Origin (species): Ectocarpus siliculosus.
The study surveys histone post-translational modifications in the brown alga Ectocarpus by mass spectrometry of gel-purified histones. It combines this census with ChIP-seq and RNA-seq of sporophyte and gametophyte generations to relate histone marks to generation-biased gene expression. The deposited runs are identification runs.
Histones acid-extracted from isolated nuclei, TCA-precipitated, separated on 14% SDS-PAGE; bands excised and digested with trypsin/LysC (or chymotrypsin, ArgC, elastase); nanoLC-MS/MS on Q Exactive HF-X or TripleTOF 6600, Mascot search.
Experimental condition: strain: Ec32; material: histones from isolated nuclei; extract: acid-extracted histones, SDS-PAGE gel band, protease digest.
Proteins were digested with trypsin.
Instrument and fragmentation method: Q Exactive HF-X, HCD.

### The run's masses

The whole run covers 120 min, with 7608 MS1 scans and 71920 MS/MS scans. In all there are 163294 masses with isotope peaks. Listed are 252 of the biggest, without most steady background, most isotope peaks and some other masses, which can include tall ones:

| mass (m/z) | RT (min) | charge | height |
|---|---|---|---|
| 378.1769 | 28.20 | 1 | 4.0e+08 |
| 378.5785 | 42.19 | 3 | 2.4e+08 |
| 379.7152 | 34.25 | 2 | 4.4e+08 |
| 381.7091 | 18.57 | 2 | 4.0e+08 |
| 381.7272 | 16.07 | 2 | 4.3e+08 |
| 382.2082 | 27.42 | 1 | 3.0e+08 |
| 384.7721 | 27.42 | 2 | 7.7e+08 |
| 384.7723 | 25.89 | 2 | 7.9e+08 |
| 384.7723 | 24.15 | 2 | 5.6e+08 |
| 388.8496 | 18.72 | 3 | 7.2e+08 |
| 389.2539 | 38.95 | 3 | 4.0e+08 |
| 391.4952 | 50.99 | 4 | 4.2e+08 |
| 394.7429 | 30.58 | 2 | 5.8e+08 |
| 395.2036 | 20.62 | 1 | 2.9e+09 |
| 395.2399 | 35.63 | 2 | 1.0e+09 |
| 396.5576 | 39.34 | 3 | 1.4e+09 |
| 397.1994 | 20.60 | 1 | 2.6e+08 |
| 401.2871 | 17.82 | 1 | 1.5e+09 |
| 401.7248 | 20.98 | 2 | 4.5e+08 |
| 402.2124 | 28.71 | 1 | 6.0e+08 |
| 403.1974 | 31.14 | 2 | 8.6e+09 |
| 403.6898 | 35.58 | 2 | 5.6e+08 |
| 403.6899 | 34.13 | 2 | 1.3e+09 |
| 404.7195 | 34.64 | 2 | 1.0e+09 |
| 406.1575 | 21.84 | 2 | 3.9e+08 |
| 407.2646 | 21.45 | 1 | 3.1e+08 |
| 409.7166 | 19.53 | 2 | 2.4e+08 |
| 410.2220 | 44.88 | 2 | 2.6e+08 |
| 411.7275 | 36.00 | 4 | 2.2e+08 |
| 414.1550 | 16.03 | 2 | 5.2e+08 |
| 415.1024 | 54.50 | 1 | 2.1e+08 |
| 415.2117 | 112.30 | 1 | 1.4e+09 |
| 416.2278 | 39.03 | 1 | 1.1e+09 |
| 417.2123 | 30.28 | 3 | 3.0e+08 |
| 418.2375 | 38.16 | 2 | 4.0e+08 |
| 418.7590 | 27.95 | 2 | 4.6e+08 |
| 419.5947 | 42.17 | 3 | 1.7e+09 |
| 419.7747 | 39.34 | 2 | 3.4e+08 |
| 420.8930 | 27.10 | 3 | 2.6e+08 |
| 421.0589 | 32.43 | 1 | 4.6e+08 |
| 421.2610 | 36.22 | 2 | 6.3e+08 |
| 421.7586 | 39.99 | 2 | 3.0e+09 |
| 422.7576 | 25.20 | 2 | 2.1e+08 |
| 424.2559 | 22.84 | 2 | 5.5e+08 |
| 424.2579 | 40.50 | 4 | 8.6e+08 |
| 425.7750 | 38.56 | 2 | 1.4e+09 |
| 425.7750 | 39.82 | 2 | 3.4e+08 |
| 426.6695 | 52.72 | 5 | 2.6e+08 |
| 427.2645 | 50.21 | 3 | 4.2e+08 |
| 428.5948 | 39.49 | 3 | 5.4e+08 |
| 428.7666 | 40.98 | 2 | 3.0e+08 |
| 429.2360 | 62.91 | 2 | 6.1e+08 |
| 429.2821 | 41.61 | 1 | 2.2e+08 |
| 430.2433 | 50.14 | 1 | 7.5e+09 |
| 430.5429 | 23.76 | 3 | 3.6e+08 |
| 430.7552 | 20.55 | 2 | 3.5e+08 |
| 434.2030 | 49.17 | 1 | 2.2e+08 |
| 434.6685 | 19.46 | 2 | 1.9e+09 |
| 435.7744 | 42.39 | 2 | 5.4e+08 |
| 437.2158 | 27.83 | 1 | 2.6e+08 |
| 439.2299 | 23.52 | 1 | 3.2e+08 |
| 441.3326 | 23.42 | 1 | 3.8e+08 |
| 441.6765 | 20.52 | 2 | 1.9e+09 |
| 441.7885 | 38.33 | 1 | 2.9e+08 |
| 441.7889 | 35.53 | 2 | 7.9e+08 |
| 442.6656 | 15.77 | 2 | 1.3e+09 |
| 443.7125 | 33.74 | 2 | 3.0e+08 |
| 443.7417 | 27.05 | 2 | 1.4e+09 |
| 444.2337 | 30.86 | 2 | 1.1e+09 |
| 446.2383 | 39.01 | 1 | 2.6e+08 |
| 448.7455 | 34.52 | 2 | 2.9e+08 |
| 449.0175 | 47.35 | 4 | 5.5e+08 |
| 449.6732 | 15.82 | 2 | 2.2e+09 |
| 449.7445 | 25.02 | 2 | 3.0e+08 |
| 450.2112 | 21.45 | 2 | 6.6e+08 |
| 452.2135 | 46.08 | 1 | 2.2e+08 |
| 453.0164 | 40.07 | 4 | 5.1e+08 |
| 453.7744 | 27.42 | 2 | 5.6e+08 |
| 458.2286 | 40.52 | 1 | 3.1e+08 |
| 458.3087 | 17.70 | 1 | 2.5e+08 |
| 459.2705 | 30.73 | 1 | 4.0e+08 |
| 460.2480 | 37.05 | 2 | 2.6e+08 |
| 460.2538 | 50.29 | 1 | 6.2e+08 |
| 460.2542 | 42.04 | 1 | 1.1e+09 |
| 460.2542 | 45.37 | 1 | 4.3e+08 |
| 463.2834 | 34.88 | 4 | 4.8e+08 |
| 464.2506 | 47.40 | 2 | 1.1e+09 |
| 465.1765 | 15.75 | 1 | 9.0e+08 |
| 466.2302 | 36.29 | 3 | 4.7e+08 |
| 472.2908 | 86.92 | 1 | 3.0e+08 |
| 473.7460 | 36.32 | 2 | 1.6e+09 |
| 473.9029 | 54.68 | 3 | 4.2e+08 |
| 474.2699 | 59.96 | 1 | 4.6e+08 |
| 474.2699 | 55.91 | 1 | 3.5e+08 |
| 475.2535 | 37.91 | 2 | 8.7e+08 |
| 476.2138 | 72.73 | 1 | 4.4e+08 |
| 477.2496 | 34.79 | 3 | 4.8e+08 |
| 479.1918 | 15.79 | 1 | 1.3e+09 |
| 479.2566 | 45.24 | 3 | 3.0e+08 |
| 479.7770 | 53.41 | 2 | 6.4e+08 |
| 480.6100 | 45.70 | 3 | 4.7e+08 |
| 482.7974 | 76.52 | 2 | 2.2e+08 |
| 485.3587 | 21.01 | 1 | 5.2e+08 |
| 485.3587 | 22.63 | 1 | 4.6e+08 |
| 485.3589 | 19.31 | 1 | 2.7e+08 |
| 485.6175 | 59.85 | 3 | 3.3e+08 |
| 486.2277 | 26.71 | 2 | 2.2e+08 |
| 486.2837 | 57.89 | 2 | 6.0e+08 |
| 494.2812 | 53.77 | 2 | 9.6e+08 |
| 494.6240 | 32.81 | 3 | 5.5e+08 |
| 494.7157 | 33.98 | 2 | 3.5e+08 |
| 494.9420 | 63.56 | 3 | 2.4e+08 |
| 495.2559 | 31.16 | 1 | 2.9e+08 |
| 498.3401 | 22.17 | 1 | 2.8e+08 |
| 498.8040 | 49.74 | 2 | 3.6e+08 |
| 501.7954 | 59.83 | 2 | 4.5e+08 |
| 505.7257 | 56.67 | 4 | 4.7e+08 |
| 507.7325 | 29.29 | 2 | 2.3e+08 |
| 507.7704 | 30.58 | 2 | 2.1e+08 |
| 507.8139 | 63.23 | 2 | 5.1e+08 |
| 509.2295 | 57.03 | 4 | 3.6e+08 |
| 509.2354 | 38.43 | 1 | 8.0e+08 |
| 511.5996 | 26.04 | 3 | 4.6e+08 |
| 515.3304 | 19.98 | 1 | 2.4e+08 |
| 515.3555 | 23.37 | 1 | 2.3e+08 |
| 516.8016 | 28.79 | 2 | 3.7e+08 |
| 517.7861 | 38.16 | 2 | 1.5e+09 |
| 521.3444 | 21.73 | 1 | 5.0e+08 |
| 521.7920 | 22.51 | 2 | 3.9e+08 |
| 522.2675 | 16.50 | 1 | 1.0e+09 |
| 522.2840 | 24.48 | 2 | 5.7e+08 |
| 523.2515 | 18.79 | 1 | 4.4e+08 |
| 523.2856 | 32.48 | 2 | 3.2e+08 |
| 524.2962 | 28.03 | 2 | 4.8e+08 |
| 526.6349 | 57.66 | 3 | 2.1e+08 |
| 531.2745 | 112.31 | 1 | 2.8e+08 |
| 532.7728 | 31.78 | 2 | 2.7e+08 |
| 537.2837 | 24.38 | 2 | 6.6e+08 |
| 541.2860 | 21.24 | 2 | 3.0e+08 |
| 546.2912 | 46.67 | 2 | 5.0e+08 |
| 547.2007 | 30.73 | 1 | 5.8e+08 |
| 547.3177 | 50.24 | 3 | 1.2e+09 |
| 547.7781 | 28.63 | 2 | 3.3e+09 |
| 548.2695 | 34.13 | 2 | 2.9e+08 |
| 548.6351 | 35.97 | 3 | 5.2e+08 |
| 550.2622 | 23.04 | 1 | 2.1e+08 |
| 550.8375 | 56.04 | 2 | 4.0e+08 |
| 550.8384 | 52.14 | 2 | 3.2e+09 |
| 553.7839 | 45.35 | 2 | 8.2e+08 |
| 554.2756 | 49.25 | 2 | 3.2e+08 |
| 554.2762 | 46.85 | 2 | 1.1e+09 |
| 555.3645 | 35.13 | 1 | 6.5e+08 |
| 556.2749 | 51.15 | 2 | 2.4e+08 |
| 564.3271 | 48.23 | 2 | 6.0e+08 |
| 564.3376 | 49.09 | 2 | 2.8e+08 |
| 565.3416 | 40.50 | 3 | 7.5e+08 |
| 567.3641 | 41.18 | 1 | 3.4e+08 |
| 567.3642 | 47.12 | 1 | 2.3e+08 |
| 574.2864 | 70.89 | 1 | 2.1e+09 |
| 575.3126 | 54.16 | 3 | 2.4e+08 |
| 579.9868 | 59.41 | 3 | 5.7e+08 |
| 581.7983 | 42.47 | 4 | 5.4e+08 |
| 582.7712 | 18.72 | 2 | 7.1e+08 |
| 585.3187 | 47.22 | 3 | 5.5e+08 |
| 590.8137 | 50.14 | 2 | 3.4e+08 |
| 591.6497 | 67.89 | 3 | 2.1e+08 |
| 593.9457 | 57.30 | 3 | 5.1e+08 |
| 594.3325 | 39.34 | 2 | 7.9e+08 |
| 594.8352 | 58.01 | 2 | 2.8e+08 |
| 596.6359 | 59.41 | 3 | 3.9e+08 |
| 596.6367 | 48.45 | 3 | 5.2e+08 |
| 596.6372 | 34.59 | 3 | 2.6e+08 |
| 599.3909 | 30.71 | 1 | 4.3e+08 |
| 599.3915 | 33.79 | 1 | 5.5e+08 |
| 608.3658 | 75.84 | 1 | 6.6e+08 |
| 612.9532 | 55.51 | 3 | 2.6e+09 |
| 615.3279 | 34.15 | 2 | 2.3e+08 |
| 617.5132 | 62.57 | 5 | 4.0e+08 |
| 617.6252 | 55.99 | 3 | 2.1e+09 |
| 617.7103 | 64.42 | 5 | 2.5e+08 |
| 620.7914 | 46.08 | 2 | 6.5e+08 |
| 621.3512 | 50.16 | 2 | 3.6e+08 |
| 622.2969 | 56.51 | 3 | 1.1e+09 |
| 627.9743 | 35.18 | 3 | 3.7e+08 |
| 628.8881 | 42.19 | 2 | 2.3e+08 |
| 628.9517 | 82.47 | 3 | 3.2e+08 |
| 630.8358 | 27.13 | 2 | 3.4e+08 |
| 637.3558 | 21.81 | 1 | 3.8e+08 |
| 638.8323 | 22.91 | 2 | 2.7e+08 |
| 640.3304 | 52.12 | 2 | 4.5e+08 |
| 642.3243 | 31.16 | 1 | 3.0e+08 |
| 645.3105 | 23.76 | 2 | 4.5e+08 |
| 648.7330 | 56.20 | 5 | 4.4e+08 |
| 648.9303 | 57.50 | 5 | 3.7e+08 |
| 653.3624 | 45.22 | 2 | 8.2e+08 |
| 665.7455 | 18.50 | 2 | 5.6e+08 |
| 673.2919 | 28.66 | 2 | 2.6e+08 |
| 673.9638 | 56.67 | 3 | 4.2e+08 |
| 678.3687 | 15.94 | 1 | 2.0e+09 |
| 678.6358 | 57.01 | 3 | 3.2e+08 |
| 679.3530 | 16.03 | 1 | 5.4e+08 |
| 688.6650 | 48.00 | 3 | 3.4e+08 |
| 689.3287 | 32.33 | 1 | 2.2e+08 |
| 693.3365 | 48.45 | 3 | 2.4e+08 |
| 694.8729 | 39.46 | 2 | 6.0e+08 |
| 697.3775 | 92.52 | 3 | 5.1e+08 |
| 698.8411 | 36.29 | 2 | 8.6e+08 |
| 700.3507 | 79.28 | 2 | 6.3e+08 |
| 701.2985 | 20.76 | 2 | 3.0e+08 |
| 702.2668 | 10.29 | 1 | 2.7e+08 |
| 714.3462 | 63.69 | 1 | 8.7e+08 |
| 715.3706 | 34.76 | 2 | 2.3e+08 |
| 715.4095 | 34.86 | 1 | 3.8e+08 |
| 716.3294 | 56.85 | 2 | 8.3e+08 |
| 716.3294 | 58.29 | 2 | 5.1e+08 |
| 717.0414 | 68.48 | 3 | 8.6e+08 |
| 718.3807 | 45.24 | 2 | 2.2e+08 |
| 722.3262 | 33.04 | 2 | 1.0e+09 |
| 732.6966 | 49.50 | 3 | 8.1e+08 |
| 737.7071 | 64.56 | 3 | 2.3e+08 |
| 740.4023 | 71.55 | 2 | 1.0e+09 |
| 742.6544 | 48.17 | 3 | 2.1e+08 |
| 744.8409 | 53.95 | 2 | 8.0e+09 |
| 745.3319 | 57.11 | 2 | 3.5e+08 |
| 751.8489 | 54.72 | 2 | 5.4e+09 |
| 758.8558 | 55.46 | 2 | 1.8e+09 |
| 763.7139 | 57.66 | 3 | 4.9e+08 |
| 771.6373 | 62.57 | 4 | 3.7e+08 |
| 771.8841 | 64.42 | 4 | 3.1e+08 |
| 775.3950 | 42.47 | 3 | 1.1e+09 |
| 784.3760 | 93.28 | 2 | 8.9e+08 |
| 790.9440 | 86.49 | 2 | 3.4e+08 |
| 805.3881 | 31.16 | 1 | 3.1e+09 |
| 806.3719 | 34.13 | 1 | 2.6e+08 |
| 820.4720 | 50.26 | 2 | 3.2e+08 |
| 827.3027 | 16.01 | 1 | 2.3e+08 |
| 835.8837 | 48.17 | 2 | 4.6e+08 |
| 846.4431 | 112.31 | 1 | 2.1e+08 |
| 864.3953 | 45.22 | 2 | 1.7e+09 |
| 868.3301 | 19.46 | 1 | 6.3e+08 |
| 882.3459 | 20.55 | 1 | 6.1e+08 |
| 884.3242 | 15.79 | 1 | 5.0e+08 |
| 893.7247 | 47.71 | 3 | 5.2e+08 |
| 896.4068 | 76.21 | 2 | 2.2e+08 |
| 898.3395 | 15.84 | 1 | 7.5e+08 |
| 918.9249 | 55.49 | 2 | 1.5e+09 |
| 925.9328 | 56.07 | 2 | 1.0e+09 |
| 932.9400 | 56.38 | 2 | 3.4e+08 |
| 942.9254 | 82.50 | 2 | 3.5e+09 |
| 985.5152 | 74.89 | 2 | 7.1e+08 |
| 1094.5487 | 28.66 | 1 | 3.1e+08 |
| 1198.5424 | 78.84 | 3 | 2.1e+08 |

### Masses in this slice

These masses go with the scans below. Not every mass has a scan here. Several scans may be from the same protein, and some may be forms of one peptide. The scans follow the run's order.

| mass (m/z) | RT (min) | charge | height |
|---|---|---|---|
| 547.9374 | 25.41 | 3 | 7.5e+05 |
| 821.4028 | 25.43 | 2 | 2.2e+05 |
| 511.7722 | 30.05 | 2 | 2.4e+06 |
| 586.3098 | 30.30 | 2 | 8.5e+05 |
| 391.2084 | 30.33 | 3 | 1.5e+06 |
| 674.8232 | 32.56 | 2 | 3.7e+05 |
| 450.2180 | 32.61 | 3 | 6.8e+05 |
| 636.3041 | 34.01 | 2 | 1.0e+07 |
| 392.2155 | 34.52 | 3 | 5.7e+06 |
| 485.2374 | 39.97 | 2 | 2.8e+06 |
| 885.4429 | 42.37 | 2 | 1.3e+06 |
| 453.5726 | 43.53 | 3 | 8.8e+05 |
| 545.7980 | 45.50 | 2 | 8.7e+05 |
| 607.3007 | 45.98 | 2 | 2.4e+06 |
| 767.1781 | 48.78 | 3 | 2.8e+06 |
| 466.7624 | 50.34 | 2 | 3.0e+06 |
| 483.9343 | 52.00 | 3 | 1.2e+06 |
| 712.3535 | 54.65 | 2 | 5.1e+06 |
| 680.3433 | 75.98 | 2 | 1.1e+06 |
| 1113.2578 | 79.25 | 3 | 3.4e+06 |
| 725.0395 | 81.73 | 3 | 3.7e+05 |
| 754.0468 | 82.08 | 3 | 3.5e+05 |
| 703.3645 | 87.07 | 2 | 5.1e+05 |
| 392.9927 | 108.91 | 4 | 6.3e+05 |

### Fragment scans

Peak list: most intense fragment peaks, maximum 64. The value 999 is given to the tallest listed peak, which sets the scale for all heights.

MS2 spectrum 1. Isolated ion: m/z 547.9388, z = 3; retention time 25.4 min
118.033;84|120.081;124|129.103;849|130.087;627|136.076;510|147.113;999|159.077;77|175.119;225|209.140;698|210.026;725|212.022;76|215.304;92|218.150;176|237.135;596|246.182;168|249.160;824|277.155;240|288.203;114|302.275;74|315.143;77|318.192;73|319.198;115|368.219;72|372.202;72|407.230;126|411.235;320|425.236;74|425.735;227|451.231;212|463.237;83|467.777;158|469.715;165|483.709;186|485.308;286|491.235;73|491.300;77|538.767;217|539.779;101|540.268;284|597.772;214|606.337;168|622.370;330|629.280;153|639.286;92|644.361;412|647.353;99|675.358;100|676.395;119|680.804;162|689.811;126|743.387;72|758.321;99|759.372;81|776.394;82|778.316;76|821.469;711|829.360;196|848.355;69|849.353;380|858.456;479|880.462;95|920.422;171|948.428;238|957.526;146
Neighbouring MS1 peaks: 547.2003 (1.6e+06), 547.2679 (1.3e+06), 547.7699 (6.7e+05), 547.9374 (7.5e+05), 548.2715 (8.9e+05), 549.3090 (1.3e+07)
Matches:
1. HRYGDEAHLDTTVK [0.99]
From: Thylakoid membrane protein (Esi_0570_0003, D7G4M9)
Peaks accounted for: {"129.103": "y(1)-H2O", "130.087": "y(1)-NH3", "136.076": "Y immonium", "147.113": "y(1)", "246.182": "y(2)", "315.143": "b(5)++", "407.230": "y(7)++", "451.231": "internal EAHL", "483.709": "b(8)++", "597.772": "b(10)++", "629.280": "b(5)", "639.286": "b(11)-H2O++", "676.395": "y(6)", "689.811": "b(12)-H2O++", "758.321": "b(6)", "829.360": "b(7)"}

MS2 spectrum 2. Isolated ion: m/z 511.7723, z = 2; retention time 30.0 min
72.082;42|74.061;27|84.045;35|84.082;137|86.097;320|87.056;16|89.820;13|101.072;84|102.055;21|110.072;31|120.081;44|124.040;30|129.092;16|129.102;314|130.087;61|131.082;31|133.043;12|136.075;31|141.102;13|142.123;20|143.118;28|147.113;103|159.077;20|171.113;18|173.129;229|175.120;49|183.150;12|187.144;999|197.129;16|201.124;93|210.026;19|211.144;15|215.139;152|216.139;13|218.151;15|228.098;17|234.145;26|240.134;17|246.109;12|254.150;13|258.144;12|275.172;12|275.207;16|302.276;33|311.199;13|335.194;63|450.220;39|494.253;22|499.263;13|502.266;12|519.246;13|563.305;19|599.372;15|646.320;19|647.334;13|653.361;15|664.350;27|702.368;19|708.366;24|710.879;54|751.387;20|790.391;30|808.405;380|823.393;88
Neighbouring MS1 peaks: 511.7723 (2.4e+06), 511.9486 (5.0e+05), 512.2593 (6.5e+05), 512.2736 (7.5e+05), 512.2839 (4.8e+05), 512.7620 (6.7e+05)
Matches:
1. TIGSTLDTSK [0.99]
From: Eukaryotic initiation factor 4G (EIF4G2, D7G664)
Peaks accounted for: {"74.061": "a(1)", "84.082": "K-NH3 immonium", "86.097": "L/I immonium", "129.102": "y(1)-H2O", "130.087": "y(1)-NH3", "143.118": "internal IG-CO", "147.113": "y(1)", "171.113": "internal IG", "187.144": "a(2)", "197.129": "b(2)-H2O", "215.139": "b(2)", "228.098": "internal GST-H2O", "234.145": "y(2)", "240.134": "internal IGS-H2O", "246.109": "internal GST", "254.150": "b(3)-H2O", "258.144": "internal IGS", "335.194": "y(3)", "450.220": "y(4)", "563.305": "y(5)", "664.350": "y(6)", "751.387": "y(7)", "790.391": "y(8)-H2O", "808.405": "y(8)"}

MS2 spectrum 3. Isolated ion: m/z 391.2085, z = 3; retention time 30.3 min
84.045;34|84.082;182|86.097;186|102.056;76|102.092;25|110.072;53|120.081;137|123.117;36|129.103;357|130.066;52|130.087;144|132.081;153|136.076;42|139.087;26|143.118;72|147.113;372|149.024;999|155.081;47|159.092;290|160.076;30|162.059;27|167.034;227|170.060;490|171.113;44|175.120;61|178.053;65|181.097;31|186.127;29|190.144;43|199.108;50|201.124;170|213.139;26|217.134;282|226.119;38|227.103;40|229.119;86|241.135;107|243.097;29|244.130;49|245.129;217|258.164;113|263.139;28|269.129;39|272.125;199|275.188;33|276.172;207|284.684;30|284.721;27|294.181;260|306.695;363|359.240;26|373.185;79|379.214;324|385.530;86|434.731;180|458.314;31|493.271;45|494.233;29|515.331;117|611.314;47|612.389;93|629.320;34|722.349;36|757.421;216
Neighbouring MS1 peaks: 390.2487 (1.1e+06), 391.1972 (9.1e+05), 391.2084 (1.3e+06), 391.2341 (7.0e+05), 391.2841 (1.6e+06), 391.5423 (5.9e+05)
Matches:
1. WVEPERVEK [0.90]
From: Thylakoid membrane protein (Esi_0570_0003, D7G4M9)
Peaks accounted for: {"84.045": "E-H2O immonium", "84.082": "K-NH3 immonium", "102.056": "E immonium", "129.103": "y(1)-H2O", "130.066": "y(2)-NH3++", "130.087": "y(1)-NH3", "147.113": "y(1)", "159.092": "W immonium", "258.164": "a(2)", "379.214": "y(6)++", "385.530": "precursor-NH3+++", "434.731": "y(7)-H2O++", "493.271": "y(8)++", "494.233": "b(4)-H2O", "611.314": "internal PERVE", "757.421": "y(6)"}

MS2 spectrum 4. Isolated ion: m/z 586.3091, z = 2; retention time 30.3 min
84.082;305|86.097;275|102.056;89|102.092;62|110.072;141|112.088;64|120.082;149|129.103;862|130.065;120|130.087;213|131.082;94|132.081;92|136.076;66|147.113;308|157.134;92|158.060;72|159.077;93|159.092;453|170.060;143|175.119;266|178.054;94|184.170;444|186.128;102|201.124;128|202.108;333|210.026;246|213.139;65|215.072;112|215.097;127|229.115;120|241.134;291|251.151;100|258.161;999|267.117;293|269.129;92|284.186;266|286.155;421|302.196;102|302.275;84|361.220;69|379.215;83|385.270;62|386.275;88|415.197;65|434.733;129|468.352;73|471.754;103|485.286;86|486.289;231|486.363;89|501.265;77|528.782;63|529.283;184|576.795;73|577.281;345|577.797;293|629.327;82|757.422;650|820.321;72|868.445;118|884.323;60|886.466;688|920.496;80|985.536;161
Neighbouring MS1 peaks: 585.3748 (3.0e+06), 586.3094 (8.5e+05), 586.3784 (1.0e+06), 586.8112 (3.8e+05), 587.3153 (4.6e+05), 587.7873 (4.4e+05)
The same neutral mass as scan 3, in a different charge state and at about the same time. Recurring here: scan 3's y(1), y(6) and y(6)++.
Matches:
1. WVEPERVEK [0.99]
From: Thylakoid membrane protein (Esi_0570_0003, D7G4M9)
Peaks accounted for: {"84.082": "K-NH3 immonium", "102.056": "E immonium", "112.088": "R-NH3 immonium", "129.103": "y(1)-H2O", "130.087": "y(1)-NH3", "147.113": "y(1)", "159.092": "W immonium", "258.161": "a(2)", "286.155": "b(2)", "379.215": "y(6)++", "415.197": "b(3)", "434.733": "y(7)-H2O++", "577.797": "precursor-NH3++", "757.422": "y(6)", "886.466": "y(7)", "985.536": "y(8)"}

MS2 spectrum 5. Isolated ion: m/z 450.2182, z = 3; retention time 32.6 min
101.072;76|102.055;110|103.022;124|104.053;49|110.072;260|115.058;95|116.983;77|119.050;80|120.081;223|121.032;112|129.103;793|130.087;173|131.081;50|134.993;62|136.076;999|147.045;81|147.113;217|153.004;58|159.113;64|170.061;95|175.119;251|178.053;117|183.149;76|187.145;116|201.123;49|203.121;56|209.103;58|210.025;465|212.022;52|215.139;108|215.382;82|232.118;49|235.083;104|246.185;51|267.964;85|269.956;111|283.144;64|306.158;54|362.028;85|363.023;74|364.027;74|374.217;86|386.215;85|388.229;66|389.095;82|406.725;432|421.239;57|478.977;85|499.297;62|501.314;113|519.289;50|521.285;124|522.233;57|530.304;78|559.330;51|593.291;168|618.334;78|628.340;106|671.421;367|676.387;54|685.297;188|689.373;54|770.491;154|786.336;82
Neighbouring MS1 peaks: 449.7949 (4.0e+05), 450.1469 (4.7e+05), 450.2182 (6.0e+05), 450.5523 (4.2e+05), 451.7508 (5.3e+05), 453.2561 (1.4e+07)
Against scan 1, this peptide measures about 293.16 Da lighter. Recurring here: scan 1's y(1), y(2) and y(6).
Matches:
1. YGDEAHLDTTVK [0.90]
From: Thylakoid membrane protein (Esi_0570_0003, D7G4M9)
Peaks accounted for: {"102.055": "E immonium", "110.072": "H immonium", "129.103": "y(1)-H2O", "130.087": "y(1)-NH3", "136.076": "Y immonium", "147.113": "y(1)", "246.185": "y(2)", "593.291": "y(11)++", "676.387": "y(6)", "786.336": "b(7)"}
Likely co-fragmented peptide: RTQLEAQFAQR/3 at m/z 449.91, with y(1) 175.119, y(3) 374.217, b(3) 386.215, b(4) 499.297, y(4) 521.285, b(5) 628.340

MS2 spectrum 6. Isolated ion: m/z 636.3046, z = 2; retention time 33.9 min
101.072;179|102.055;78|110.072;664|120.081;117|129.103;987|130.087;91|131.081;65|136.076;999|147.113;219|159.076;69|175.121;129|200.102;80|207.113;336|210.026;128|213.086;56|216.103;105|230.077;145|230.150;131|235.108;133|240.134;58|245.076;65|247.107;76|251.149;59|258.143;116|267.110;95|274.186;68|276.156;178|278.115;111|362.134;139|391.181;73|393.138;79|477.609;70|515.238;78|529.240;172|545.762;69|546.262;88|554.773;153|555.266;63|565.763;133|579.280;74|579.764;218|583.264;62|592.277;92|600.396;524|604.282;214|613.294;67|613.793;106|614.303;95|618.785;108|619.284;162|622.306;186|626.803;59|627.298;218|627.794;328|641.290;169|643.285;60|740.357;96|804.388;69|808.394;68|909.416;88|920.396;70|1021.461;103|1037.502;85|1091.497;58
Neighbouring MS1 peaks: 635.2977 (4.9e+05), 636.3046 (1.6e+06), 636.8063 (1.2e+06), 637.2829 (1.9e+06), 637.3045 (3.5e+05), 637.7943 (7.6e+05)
Matches: no reliable match

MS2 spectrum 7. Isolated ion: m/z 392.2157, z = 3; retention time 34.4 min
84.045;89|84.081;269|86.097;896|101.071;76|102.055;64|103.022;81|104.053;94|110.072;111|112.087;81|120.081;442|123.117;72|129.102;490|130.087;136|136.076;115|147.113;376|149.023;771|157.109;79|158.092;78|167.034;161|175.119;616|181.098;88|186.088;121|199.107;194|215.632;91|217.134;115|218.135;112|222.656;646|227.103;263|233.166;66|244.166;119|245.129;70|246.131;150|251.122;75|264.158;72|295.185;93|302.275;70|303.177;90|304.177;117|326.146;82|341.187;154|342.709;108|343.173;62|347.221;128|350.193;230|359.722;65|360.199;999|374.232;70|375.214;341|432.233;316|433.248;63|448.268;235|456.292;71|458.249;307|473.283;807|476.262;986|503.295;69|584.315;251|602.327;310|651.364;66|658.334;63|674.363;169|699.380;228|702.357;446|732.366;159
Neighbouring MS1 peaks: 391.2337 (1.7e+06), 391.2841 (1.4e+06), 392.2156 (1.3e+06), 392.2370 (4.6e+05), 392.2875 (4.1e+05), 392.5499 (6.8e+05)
Matches: not identified

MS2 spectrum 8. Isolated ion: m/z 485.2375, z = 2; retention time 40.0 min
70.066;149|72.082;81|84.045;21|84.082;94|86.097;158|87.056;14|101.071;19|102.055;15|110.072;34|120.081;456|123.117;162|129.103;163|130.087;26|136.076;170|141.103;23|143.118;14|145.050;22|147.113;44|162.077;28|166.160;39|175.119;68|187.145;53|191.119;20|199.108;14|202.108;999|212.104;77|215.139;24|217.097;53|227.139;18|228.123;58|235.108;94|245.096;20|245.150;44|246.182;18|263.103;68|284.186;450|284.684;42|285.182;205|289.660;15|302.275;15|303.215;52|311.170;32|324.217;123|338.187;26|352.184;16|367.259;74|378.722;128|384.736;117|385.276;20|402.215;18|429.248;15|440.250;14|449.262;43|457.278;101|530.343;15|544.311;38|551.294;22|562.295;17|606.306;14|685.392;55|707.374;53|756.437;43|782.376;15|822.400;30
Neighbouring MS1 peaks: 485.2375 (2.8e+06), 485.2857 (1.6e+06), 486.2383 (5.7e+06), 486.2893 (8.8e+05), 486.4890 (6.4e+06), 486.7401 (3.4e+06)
Matches:
1. FDYSPNVK [0.99]
From: Oxidoreductase FAD/NAD(P)-binding domain-containing protein (Esi_0111_0012, D8LCT8)
Peaks accounted for: {"70.066": "P immonium", "72.082": "V immonium", "84.082": "K-NH3 immonium", "87.056": "N immonium", "120.081": "F immonium", "129.103": "y(1)-H2O", "130.087": "y(1)-NH3", "136.076": "Y immonium", "147.113": "y(1)", "235.108": "a(2)", "245.096": "b(2)-H2O", "246.182": "y(2)", "263.103": "b(2)", "311.170": "internal PNV", "440.250": "y(4)-NH3", "457.278": "y(4)", "544.311": "y(5)", "707.374": "y(6)", "822.400": "y(7)"}

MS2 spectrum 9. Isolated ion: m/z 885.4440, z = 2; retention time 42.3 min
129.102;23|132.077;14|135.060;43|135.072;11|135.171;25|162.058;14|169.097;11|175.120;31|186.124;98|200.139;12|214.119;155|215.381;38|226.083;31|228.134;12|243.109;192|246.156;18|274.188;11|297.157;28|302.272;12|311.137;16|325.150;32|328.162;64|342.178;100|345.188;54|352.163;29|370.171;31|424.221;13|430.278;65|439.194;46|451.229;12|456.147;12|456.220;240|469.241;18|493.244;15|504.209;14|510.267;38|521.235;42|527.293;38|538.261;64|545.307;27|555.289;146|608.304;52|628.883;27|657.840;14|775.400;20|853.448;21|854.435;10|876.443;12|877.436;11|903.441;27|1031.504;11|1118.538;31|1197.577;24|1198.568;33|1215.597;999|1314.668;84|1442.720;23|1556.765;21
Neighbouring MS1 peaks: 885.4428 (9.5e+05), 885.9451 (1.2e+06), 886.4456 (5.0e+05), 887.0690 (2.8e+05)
Matches:
1. NVNQVPSQQTEDALAR [0.99]
From: Eukaryotic initiation factor 4G (EIF4G2, D7G664)
Peaks accounted for: {"175.120": "y(1)", "186.124": "a(2)", "200.139": "internal QV-CO", "214.119": "b(2)", "228.134": "internal QV", "243.109": "internal NQ", "246.156": "y(2)", "311.137": "b(3)-NH3", "328.162": "b(3)", "342.178": "internal VNQ", "430.278": "y(4)", "439.194": "b(4)-NH3", "456.220": "b(4)", "527.293": "y(5)-H2O", "538.261": "b(5)-NH3", "545.307": "y(5)", "555.289": "b(5)", "608.304": "y(11)++", "657.840": "y(12)++", "775.400": "y(7)", "876.443": "precursor-H2O++", "903.441": "y(8)", "1031.504": "y(9)", "1118.538": "y(10)", "1197.577": "y(11)-H2O", "1198.568": "y(11)-NH3", "1215.597": "y(11)", "1314.668": "y(12)", "1442.720": "y(13)", "1556.765": "y(14)"}

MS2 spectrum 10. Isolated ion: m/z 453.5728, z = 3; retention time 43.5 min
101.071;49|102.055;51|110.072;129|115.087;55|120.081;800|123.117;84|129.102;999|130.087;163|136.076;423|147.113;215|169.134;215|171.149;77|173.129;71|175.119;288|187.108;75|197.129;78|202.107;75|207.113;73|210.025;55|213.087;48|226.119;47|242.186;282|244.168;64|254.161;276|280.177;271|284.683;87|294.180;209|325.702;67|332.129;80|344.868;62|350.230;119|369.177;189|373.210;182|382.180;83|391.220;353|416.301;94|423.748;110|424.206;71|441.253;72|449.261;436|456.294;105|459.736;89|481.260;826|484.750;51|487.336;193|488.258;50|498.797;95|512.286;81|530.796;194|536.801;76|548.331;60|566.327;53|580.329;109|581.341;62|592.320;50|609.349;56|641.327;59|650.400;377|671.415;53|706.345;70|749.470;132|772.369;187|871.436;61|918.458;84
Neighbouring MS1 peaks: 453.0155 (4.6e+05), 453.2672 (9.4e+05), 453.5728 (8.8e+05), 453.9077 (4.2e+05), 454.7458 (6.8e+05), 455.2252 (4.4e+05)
Matches:
1. RPHPVMEAFFK [0.99]
From: Eukaryotic initiation factor 4G (EIF4G2, D7G664)
Peaks accounted for: {"102.055": "E immonium", "110.072": "H immonium", "120.081": "F immonium", "129.102": "y(1)-H2O", "130.087": "y(1)-NH3", "147.113": "y(1)", "187.108": "b(3)-H2O++", "254.161": "b(2)", "294.180": "y(2)", "332.129": "internal MEA", "373.210": "b(3)-H2O", "391.220": "b(3)", "441.253": "y(3)", "459.736": "b(8)++", "484.750": "y(8)++", "512.286": "y(4)", "641.327": "y(5)", "772.369": "y(6)", "871.436": "y(7)", "918.458": "b(8)"}

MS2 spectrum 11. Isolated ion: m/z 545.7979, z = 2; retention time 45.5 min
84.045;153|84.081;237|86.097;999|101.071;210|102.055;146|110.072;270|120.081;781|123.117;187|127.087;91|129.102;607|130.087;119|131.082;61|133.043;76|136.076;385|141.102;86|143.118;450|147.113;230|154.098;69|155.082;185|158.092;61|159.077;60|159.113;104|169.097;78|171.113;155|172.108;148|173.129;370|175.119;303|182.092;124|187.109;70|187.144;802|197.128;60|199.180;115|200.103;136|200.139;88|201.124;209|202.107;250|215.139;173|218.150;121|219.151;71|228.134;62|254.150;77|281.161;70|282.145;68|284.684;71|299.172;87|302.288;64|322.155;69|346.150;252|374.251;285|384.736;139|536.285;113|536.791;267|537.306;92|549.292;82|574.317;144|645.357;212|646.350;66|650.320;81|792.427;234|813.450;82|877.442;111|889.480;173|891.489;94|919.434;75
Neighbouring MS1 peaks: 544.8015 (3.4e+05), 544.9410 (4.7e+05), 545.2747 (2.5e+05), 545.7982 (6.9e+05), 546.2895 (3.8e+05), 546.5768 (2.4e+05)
Matches:
1. QAVFADQLAK [0.99]
From: Eukaryotic initiation factor 4G (EIF4G2, D7G664)
Peaks accounted for: {"84.045": "Q-NH3 immonium", "84.081": "K-NH3 immonium", "86.097": "L/I immonium", "101.071": "a(1)", "120.081": "F immonium", "129.102": "y(1)-H2O", "130.087": "y(1)-NH3", "147.113": "y(1)", "172.108": "a(2)", "182.092": "b(2)-H2O", "200.103": "b(2)", "200.139": "y(2)-H2O", "201.124": "y(2)-NH3", "218.150": "y(2)", "281.161": "b(3)-H2O", "282.145": "b(3)-NH3", "299.172": "b(3)", "536.791": "precursor-H2O++", "574.317": "y(5)", "645.357": "y(6)", "792.427": "y(7)", "891.489": "y(8)"}

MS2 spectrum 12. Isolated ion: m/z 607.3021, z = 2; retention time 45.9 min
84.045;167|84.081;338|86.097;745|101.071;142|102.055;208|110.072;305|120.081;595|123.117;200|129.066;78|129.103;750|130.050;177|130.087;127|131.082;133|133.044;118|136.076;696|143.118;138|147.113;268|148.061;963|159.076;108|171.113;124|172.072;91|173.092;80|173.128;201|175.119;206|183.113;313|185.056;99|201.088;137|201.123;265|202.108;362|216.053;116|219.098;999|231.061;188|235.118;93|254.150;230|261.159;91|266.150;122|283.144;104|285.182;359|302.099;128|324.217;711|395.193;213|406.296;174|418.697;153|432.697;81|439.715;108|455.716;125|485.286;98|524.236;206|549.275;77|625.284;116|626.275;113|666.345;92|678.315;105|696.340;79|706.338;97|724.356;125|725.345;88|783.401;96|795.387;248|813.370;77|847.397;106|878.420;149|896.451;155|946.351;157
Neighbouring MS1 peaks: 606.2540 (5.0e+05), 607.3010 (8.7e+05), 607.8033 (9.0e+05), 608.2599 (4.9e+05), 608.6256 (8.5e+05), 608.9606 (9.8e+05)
Matches:
1. VTAPPAEETVAE [0.99]
From: Thylakoid membrane protein (Esi_0570_0003, D7G4M9)
Peaks accounted for: {"84.045": "E-H2O immonium", "102.055": "E immonium", "130.050": "y(1)-H2O", "148.061": "y(1)", "173.128": "a(2)", "183.113": "b(2)-H2O", "201.088": "y(2)-H2O", "201.123": "b(2)", "219.098": "y(2)", "254.150": "b(3)-H2O", "266.150": "internal APP", "395.193": "internal PPAE", "524.236": "internal PPAEE", "625.284": "internal PPAEET", "666.345": "b(7)", "795.387": "b(8)", "878.420": "b(9)-H2O"}

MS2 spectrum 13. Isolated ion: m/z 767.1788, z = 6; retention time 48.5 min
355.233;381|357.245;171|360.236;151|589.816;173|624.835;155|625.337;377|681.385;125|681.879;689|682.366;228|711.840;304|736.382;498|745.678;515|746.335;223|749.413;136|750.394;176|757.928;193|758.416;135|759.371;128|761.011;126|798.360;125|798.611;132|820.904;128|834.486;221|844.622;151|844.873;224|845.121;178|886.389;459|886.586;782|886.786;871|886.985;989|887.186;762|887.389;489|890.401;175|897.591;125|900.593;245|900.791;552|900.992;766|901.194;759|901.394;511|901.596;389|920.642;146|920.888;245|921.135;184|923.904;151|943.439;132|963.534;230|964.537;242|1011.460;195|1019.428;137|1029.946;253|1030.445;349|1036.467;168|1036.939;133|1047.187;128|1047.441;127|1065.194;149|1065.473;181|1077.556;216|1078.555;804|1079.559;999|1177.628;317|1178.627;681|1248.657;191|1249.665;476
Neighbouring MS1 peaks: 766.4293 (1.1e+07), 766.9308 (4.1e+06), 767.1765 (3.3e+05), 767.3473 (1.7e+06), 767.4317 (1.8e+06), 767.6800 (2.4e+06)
Matches: unknown

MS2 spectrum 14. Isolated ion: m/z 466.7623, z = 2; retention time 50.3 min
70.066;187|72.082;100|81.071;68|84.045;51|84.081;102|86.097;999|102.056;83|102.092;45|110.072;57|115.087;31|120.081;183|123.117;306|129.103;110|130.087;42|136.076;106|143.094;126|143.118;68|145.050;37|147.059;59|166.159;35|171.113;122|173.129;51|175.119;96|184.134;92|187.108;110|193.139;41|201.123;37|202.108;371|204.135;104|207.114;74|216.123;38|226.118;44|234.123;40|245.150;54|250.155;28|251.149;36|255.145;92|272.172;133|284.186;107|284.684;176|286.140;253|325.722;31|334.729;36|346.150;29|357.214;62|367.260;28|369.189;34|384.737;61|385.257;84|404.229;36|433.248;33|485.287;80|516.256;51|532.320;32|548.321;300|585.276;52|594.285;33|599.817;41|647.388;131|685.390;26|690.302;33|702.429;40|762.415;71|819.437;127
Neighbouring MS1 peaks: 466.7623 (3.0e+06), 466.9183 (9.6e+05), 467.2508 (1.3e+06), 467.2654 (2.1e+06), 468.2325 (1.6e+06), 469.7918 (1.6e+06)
Matches:
1. LGDVYIPR [0.99]
From: Serine/arginine rich splicing factor, putative (Esi_0167_0079, D8LGH4)
Peaks accounted for: {"70.066": "P immonium", "72.082": "V immonium", "86.097": "L/I immonium", "136.076": "Y immonium", "143.118": "a(2)", "171.113": "b(2)", "175.119": "y(1)", "255.145": "y(2)-NH3", "272.172": "y(2)", "286.140": "b(3)", "385.257": "y(3)", "548.321": "y(4)", "647.388": "y(5)", "762.415": "y(6)", "819.437": "y(7)"}

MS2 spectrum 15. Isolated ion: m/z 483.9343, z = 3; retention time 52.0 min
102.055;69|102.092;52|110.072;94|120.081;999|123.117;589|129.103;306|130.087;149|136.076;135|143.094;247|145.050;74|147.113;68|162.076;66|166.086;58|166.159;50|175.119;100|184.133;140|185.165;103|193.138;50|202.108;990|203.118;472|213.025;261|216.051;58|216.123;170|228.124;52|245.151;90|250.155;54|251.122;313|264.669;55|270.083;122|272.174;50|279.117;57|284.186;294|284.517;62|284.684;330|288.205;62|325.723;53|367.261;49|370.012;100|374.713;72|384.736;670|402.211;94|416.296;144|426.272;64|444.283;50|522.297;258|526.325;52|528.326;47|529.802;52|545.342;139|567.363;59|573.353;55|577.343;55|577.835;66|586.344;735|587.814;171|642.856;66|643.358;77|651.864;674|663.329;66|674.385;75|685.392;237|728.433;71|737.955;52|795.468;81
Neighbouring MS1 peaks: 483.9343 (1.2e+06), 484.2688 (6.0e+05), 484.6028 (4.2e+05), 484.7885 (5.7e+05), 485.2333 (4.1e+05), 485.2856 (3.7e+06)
Matches:
1. FMIRDLEELRK [0.99]
From: Eukaryotic initiation factor 4G (EIF4G2, D7G664)
Peaks accounted for: {"102.055": "E immonium", "120.081": "F immonium", "129.103": "y(1)-H2O", "130.087": "y(1)-NH3", "147.113": "y(1)", "251.122": "a(2)", "279.117": "b(2)", "416.296": "y(3)", "529.802": "y(8)++", "545.342": "y(4)", "577.343": "y(9)-H2O++", "577.835": "y(9)-NH3++", "586.344": "y(9)++", "642.856": "y(10)-H2O++", "643.358": "y(10)-H2O++ iso1", "651.864": "y(10)++", "663.329": "b(5)", "674.385": "y(5)"}

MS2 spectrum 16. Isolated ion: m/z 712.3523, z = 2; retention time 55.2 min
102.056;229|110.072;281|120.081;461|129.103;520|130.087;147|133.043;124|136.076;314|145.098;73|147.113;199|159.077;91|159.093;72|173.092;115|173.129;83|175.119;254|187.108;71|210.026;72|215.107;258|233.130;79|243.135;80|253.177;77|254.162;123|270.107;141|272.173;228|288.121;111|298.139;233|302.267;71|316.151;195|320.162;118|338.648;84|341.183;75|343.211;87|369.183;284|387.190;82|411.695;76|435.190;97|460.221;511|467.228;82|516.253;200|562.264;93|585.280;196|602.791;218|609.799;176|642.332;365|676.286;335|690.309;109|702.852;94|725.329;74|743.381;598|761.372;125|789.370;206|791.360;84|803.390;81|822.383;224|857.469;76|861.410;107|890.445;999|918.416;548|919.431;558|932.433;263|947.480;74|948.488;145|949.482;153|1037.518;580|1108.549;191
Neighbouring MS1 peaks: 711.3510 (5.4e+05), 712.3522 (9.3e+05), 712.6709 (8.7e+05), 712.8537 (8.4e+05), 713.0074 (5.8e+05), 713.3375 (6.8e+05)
Matches:
1. VDTAFFTGNQAPR [0.99]
From: Allantoicase domain-containing protein (Esi_0136_0082, D7FJU1)
Peaks accounted for: {"120.081": "F immonium", "175.119": "y(1)", "187.108": "a(2)", "215.107": "b(2)", "254.162": "y(2)-H2O", "270.107": "internal DTA-H2O", "272.173": "y(2)", "288.121": "internal DTA", "298.139": "b(3)-H2O", "316.151": "b(3)", "320.162": "internal TAF", "343.211": "y(3)", "369.183": "b(4)-H2O", "387.190": "b(4)", "435.190": "internal DTAF", "467.228": "internal TAFF", "516.253": "b(5)-H2O", "642.332": "y(6)", "743.381": "y(7)", "890.445": "y(8)", "1037.518": "y(9)", "1108.549": "y(10)"}

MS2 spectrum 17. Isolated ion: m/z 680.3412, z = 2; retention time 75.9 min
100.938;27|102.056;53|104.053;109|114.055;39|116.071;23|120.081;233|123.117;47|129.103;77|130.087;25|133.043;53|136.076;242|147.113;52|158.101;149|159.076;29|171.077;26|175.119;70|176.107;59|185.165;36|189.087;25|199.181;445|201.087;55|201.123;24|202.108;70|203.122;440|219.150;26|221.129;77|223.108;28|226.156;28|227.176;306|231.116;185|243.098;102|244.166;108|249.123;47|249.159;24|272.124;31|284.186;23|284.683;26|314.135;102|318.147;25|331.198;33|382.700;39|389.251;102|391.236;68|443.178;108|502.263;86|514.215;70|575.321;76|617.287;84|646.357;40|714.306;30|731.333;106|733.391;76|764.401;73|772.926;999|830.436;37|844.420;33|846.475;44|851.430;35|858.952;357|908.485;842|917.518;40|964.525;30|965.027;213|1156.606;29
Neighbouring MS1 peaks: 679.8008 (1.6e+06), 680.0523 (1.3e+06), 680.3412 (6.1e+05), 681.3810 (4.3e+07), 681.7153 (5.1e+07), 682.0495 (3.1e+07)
Matches:
1. (+42.01)-AEAEALSAPSPFK [0.90]
From: Ubiquitin carboxyl-terminal hydrolase (Esi_0099_0001, D8LU79)
Peaks accounted for: {"102.056": "E immonium", "114.055": "b(1)", "120.081": "F immonium", "129.103": "y(1)-H2O", "130.087": "y(1)-NH3", "147.113": "y(1)", "243.098": "b(2)", "314.135": "b(3)", "391.236": "y(3)", "443.178": "b(4)", "514.215": "b(5)", "575.321": "y(5)", "646.357": "y(6)", "733.391": "y(7)", "846.475": "y(8)", "917.518": "y(9)"}

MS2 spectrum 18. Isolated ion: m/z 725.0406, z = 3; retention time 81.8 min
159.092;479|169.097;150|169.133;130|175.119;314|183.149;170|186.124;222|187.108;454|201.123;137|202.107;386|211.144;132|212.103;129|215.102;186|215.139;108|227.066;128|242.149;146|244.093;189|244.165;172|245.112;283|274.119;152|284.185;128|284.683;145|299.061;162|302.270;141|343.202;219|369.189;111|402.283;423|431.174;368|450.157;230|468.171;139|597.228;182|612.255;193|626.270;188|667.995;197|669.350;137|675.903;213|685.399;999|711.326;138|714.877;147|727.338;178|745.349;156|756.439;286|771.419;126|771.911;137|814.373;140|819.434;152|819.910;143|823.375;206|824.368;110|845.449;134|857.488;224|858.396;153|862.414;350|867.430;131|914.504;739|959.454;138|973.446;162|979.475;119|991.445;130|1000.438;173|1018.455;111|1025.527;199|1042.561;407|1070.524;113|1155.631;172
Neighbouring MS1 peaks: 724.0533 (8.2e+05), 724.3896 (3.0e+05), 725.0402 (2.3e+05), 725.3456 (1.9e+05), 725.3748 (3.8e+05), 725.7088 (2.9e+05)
Matches:
1. QDGPSFLSWLQGTAPADVRK [0.99]
From: Eukaryotic initiation factor 4G (EIF4G2, D7G664)
Peaks accounted for: {"159.092": "W immonium", "169.097": "internal AP", "187.108": "internal DV-CO", "201.123": "internal LS", "215.102": "internal DV", "227.066": "b(2)-NH3", "242.149": "internal LQ", "244.093": "b(2)", "274.119": "internal SW", "343.202": "y(6)++", "402.283": "y(3)", "468.171": "b(5)-NH3", "685.399": "y(6)", "714.877": "y(13)++", "727.338": "b(7)-H2O", "745.349": "b(7)", "756.439": "y(7)", "771.419": "y(14)++", "814.373": "b(8)-H2O", "857.488": "y(8)", "914.504": "y(9)", "1000.438": "b(9)-H2O", "1018.455": "b(9)", "1025.527": "y(10)-NH3", "1042.561": "y(10)", "1155.631": "y(11)"}

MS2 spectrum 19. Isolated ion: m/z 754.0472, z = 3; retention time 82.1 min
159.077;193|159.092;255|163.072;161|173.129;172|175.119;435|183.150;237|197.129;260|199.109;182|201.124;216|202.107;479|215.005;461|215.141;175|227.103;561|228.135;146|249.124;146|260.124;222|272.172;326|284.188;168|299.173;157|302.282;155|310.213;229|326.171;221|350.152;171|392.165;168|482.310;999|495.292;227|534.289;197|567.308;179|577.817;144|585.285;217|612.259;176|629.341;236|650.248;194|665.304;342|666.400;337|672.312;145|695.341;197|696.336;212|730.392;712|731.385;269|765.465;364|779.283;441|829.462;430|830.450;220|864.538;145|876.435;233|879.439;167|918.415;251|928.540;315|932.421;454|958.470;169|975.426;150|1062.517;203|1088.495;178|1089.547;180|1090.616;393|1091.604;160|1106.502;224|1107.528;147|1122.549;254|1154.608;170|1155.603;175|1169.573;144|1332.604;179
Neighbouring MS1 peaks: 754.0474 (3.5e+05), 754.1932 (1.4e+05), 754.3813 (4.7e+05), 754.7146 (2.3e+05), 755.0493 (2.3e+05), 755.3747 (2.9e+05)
Matches:
1. ITLPFM(+15.99)EEEPEVVTM(+15.99)PIPR [0.99]
From: Alb3 homolog, thylakoidal inner membrane insertase (Alb3, D8LUC7)
Peaks accounted for: {"175.119": "y(1)", "197.129": "b(2)-H2O", "215.141": "b(2)", "272.172": "y(2)", "310.213": "b(3)-H2O", "326.171": "internal PEV", "392.165": "internal PFM(+15.99)", "482.310": "y(4)", "577.817": "y(10)++", "629.341": "y(5)", "650.248": "internal PFM(+15.99)EE", "730.392": "y(6)", "765.465": "y(7)-CH4SO", "829.462": "y(7)", "1088.495": "b(9)-H2O", "1106.502": "b(9)", "1332.604": "b(11)"}

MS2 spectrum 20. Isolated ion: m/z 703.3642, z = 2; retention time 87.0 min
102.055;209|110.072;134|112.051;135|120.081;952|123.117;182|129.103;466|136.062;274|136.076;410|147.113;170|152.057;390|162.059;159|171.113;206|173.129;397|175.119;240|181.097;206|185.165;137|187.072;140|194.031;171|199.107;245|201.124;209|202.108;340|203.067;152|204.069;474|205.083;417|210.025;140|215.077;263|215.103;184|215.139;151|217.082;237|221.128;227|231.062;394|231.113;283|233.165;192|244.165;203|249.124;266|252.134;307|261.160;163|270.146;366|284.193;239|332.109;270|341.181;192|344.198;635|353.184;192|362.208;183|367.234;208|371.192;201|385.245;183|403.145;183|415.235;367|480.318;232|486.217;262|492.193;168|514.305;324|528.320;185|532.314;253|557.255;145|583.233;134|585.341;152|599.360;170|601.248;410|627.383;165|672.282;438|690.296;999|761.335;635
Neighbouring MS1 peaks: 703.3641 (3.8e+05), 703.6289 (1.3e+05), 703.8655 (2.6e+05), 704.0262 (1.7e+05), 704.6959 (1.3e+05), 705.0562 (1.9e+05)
Matches:
1. FTIVALAPTATDDA [0.99]
From: Ubiquitin carboxyl-terminal hydrolase (Esi_0099_0001, D8LU79)
Peaks accounted for: {"120.081": "F immonium", "187.072": "y(2)-H2O", "205.083": "y(2)", "221.128": "a(2)", "231.113": "b(2)-H2O", "249.124": "b(2)", "252.134": "internal APT-H2O", "270.146": "internal APT", "332.109": "internal TDD", "341.181": "internal APTA", "344.198": "b(3)-H2O", "362.208": "b(3)", "371.192": "internal PTAT", "385.245": "internal TIVA", "403.145": "y(4)-H2O", "486.217": "internal PTATD", "492.193": "y(5)", "514.305": "b(5)-H2O", "532.314": "b(5)", "601.248": "internal PTATDD", "627.383": "b(6)-H2O", "672.282": "y(7)-H2O", "690.296": "y(7)", "761.335": "y(8)"}

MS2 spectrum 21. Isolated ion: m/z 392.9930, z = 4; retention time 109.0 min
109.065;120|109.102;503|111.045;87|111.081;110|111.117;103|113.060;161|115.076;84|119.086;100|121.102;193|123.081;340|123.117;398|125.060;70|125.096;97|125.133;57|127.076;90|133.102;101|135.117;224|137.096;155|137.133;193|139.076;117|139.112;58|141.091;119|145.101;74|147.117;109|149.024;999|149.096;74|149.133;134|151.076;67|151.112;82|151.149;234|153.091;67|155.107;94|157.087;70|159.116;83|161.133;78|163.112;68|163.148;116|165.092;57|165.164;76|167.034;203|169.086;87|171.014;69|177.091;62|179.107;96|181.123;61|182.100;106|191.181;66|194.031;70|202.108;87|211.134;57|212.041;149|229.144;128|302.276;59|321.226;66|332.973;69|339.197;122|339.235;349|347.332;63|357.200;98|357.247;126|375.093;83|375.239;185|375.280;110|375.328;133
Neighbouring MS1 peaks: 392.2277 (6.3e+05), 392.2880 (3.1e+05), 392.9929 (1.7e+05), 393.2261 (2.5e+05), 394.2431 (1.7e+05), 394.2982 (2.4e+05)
Matches: none found

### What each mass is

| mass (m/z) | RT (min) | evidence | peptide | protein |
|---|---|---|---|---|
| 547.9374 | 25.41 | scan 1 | HRYGDEAHLDTTVK | Thylakoid membrane protein (D7G4M9) |
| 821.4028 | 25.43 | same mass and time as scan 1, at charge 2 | HRYGDEAHLDTTVK | Thylakoid membrane protein (D7G4M9) |
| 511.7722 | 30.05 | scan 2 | TIGSTLDTSK | EIF4G2 |
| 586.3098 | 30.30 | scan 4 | WVEPERVEK | Thylakoid membrane protein (D7G4M9) |
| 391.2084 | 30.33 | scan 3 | WVEPERVEK | Thylakoid membrane protein (D7G4M9) |
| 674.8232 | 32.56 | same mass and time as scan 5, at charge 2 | YGDEAHLDTTVK | Thylakoid membrane protein (D7G4M9) |
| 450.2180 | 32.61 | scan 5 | YGDEAHLDTTVK | Thylakoid membrane protein (D7G4M9) |
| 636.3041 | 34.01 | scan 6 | unlabelled | - |
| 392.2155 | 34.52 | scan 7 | unlabelled | - |
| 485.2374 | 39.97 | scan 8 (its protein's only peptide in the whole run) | FDYSPNVK | Oxidoreductase FAD/NAD(P)-binding domain-containing protein (D8LCT8) (rests on one peptide) |
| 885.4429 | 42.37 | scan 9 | NVNQVPSQQTEDALAR | EIF4G2 |
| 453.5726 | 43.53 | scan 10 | RPHPVMEAFFK | EIF4G2 |
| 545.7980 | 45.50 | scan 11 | QAVFADQLAK | EIF4G2 |
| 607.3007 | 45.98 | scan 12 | VTAPPAEETVAE | Thylakoid membrane protein (D7G4M9) |
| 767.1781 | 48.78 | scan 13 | unlabelled | - |
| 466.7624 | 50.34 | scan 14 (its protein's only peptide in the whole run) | LGDVYIPR | Serine/arginine rich splicing factor, putative (D8LGH4) (rests on one peptide) |
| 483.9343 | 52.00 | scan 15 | FMIRDLEELRK | EIF4G2 |
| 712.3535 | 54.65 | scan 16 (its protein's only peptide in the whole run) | VDTAFFTGNQAPR | Allantoicase domain-containing protein (D7FJU1) (rests on one peptide) |
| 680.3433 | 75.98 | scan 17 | (+42.01)-AEAEALSAPSPFK | Ubiquitin carboxyl-terminal hydrolase (D8LU79) |
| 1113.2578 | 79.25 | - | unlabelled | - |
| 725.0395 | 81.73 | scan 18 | QDGPSFLSWLQGTAPADVRK | EIF4G2 |
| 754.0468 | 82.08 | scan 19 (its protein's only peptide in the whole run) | ITLPFM(+15.99)EEEPEVVTM(+15.99)PIPR | Alb3 (rests on one peptide) |
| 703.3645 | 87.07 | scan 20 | FTIVALAPTATDDA | Ubiquitin carboxyl-terminal hydrolase (D8LU79) |
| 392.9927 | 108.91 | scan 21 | unlabelled | - |

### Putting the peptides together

- Scans 1, 3, 4, 5 and 12: 4 peptides of Thylakoid membrane protein (Esi_0570_0003, D7G4M9). These scans cover residues 186-199, 242-250 and 290-301 of its 301 residues.
- Scans 2, 9, 10, 11, 15 and 18: 6 peptides of Eukaryotic initiation factor 4G (EIF4G2, D7G664). These scans cover residues 89-98, 125-135, 425-454, 501-516 and 554-564 of its 610 residues.
- Scans 17 and 20: 2 peptides of Ubiquitin carboxyl-terminal hydrolase (Esi_0099_0001, D8LU79). These scans cover residues 2-14 and 241-254 of its 254 residues.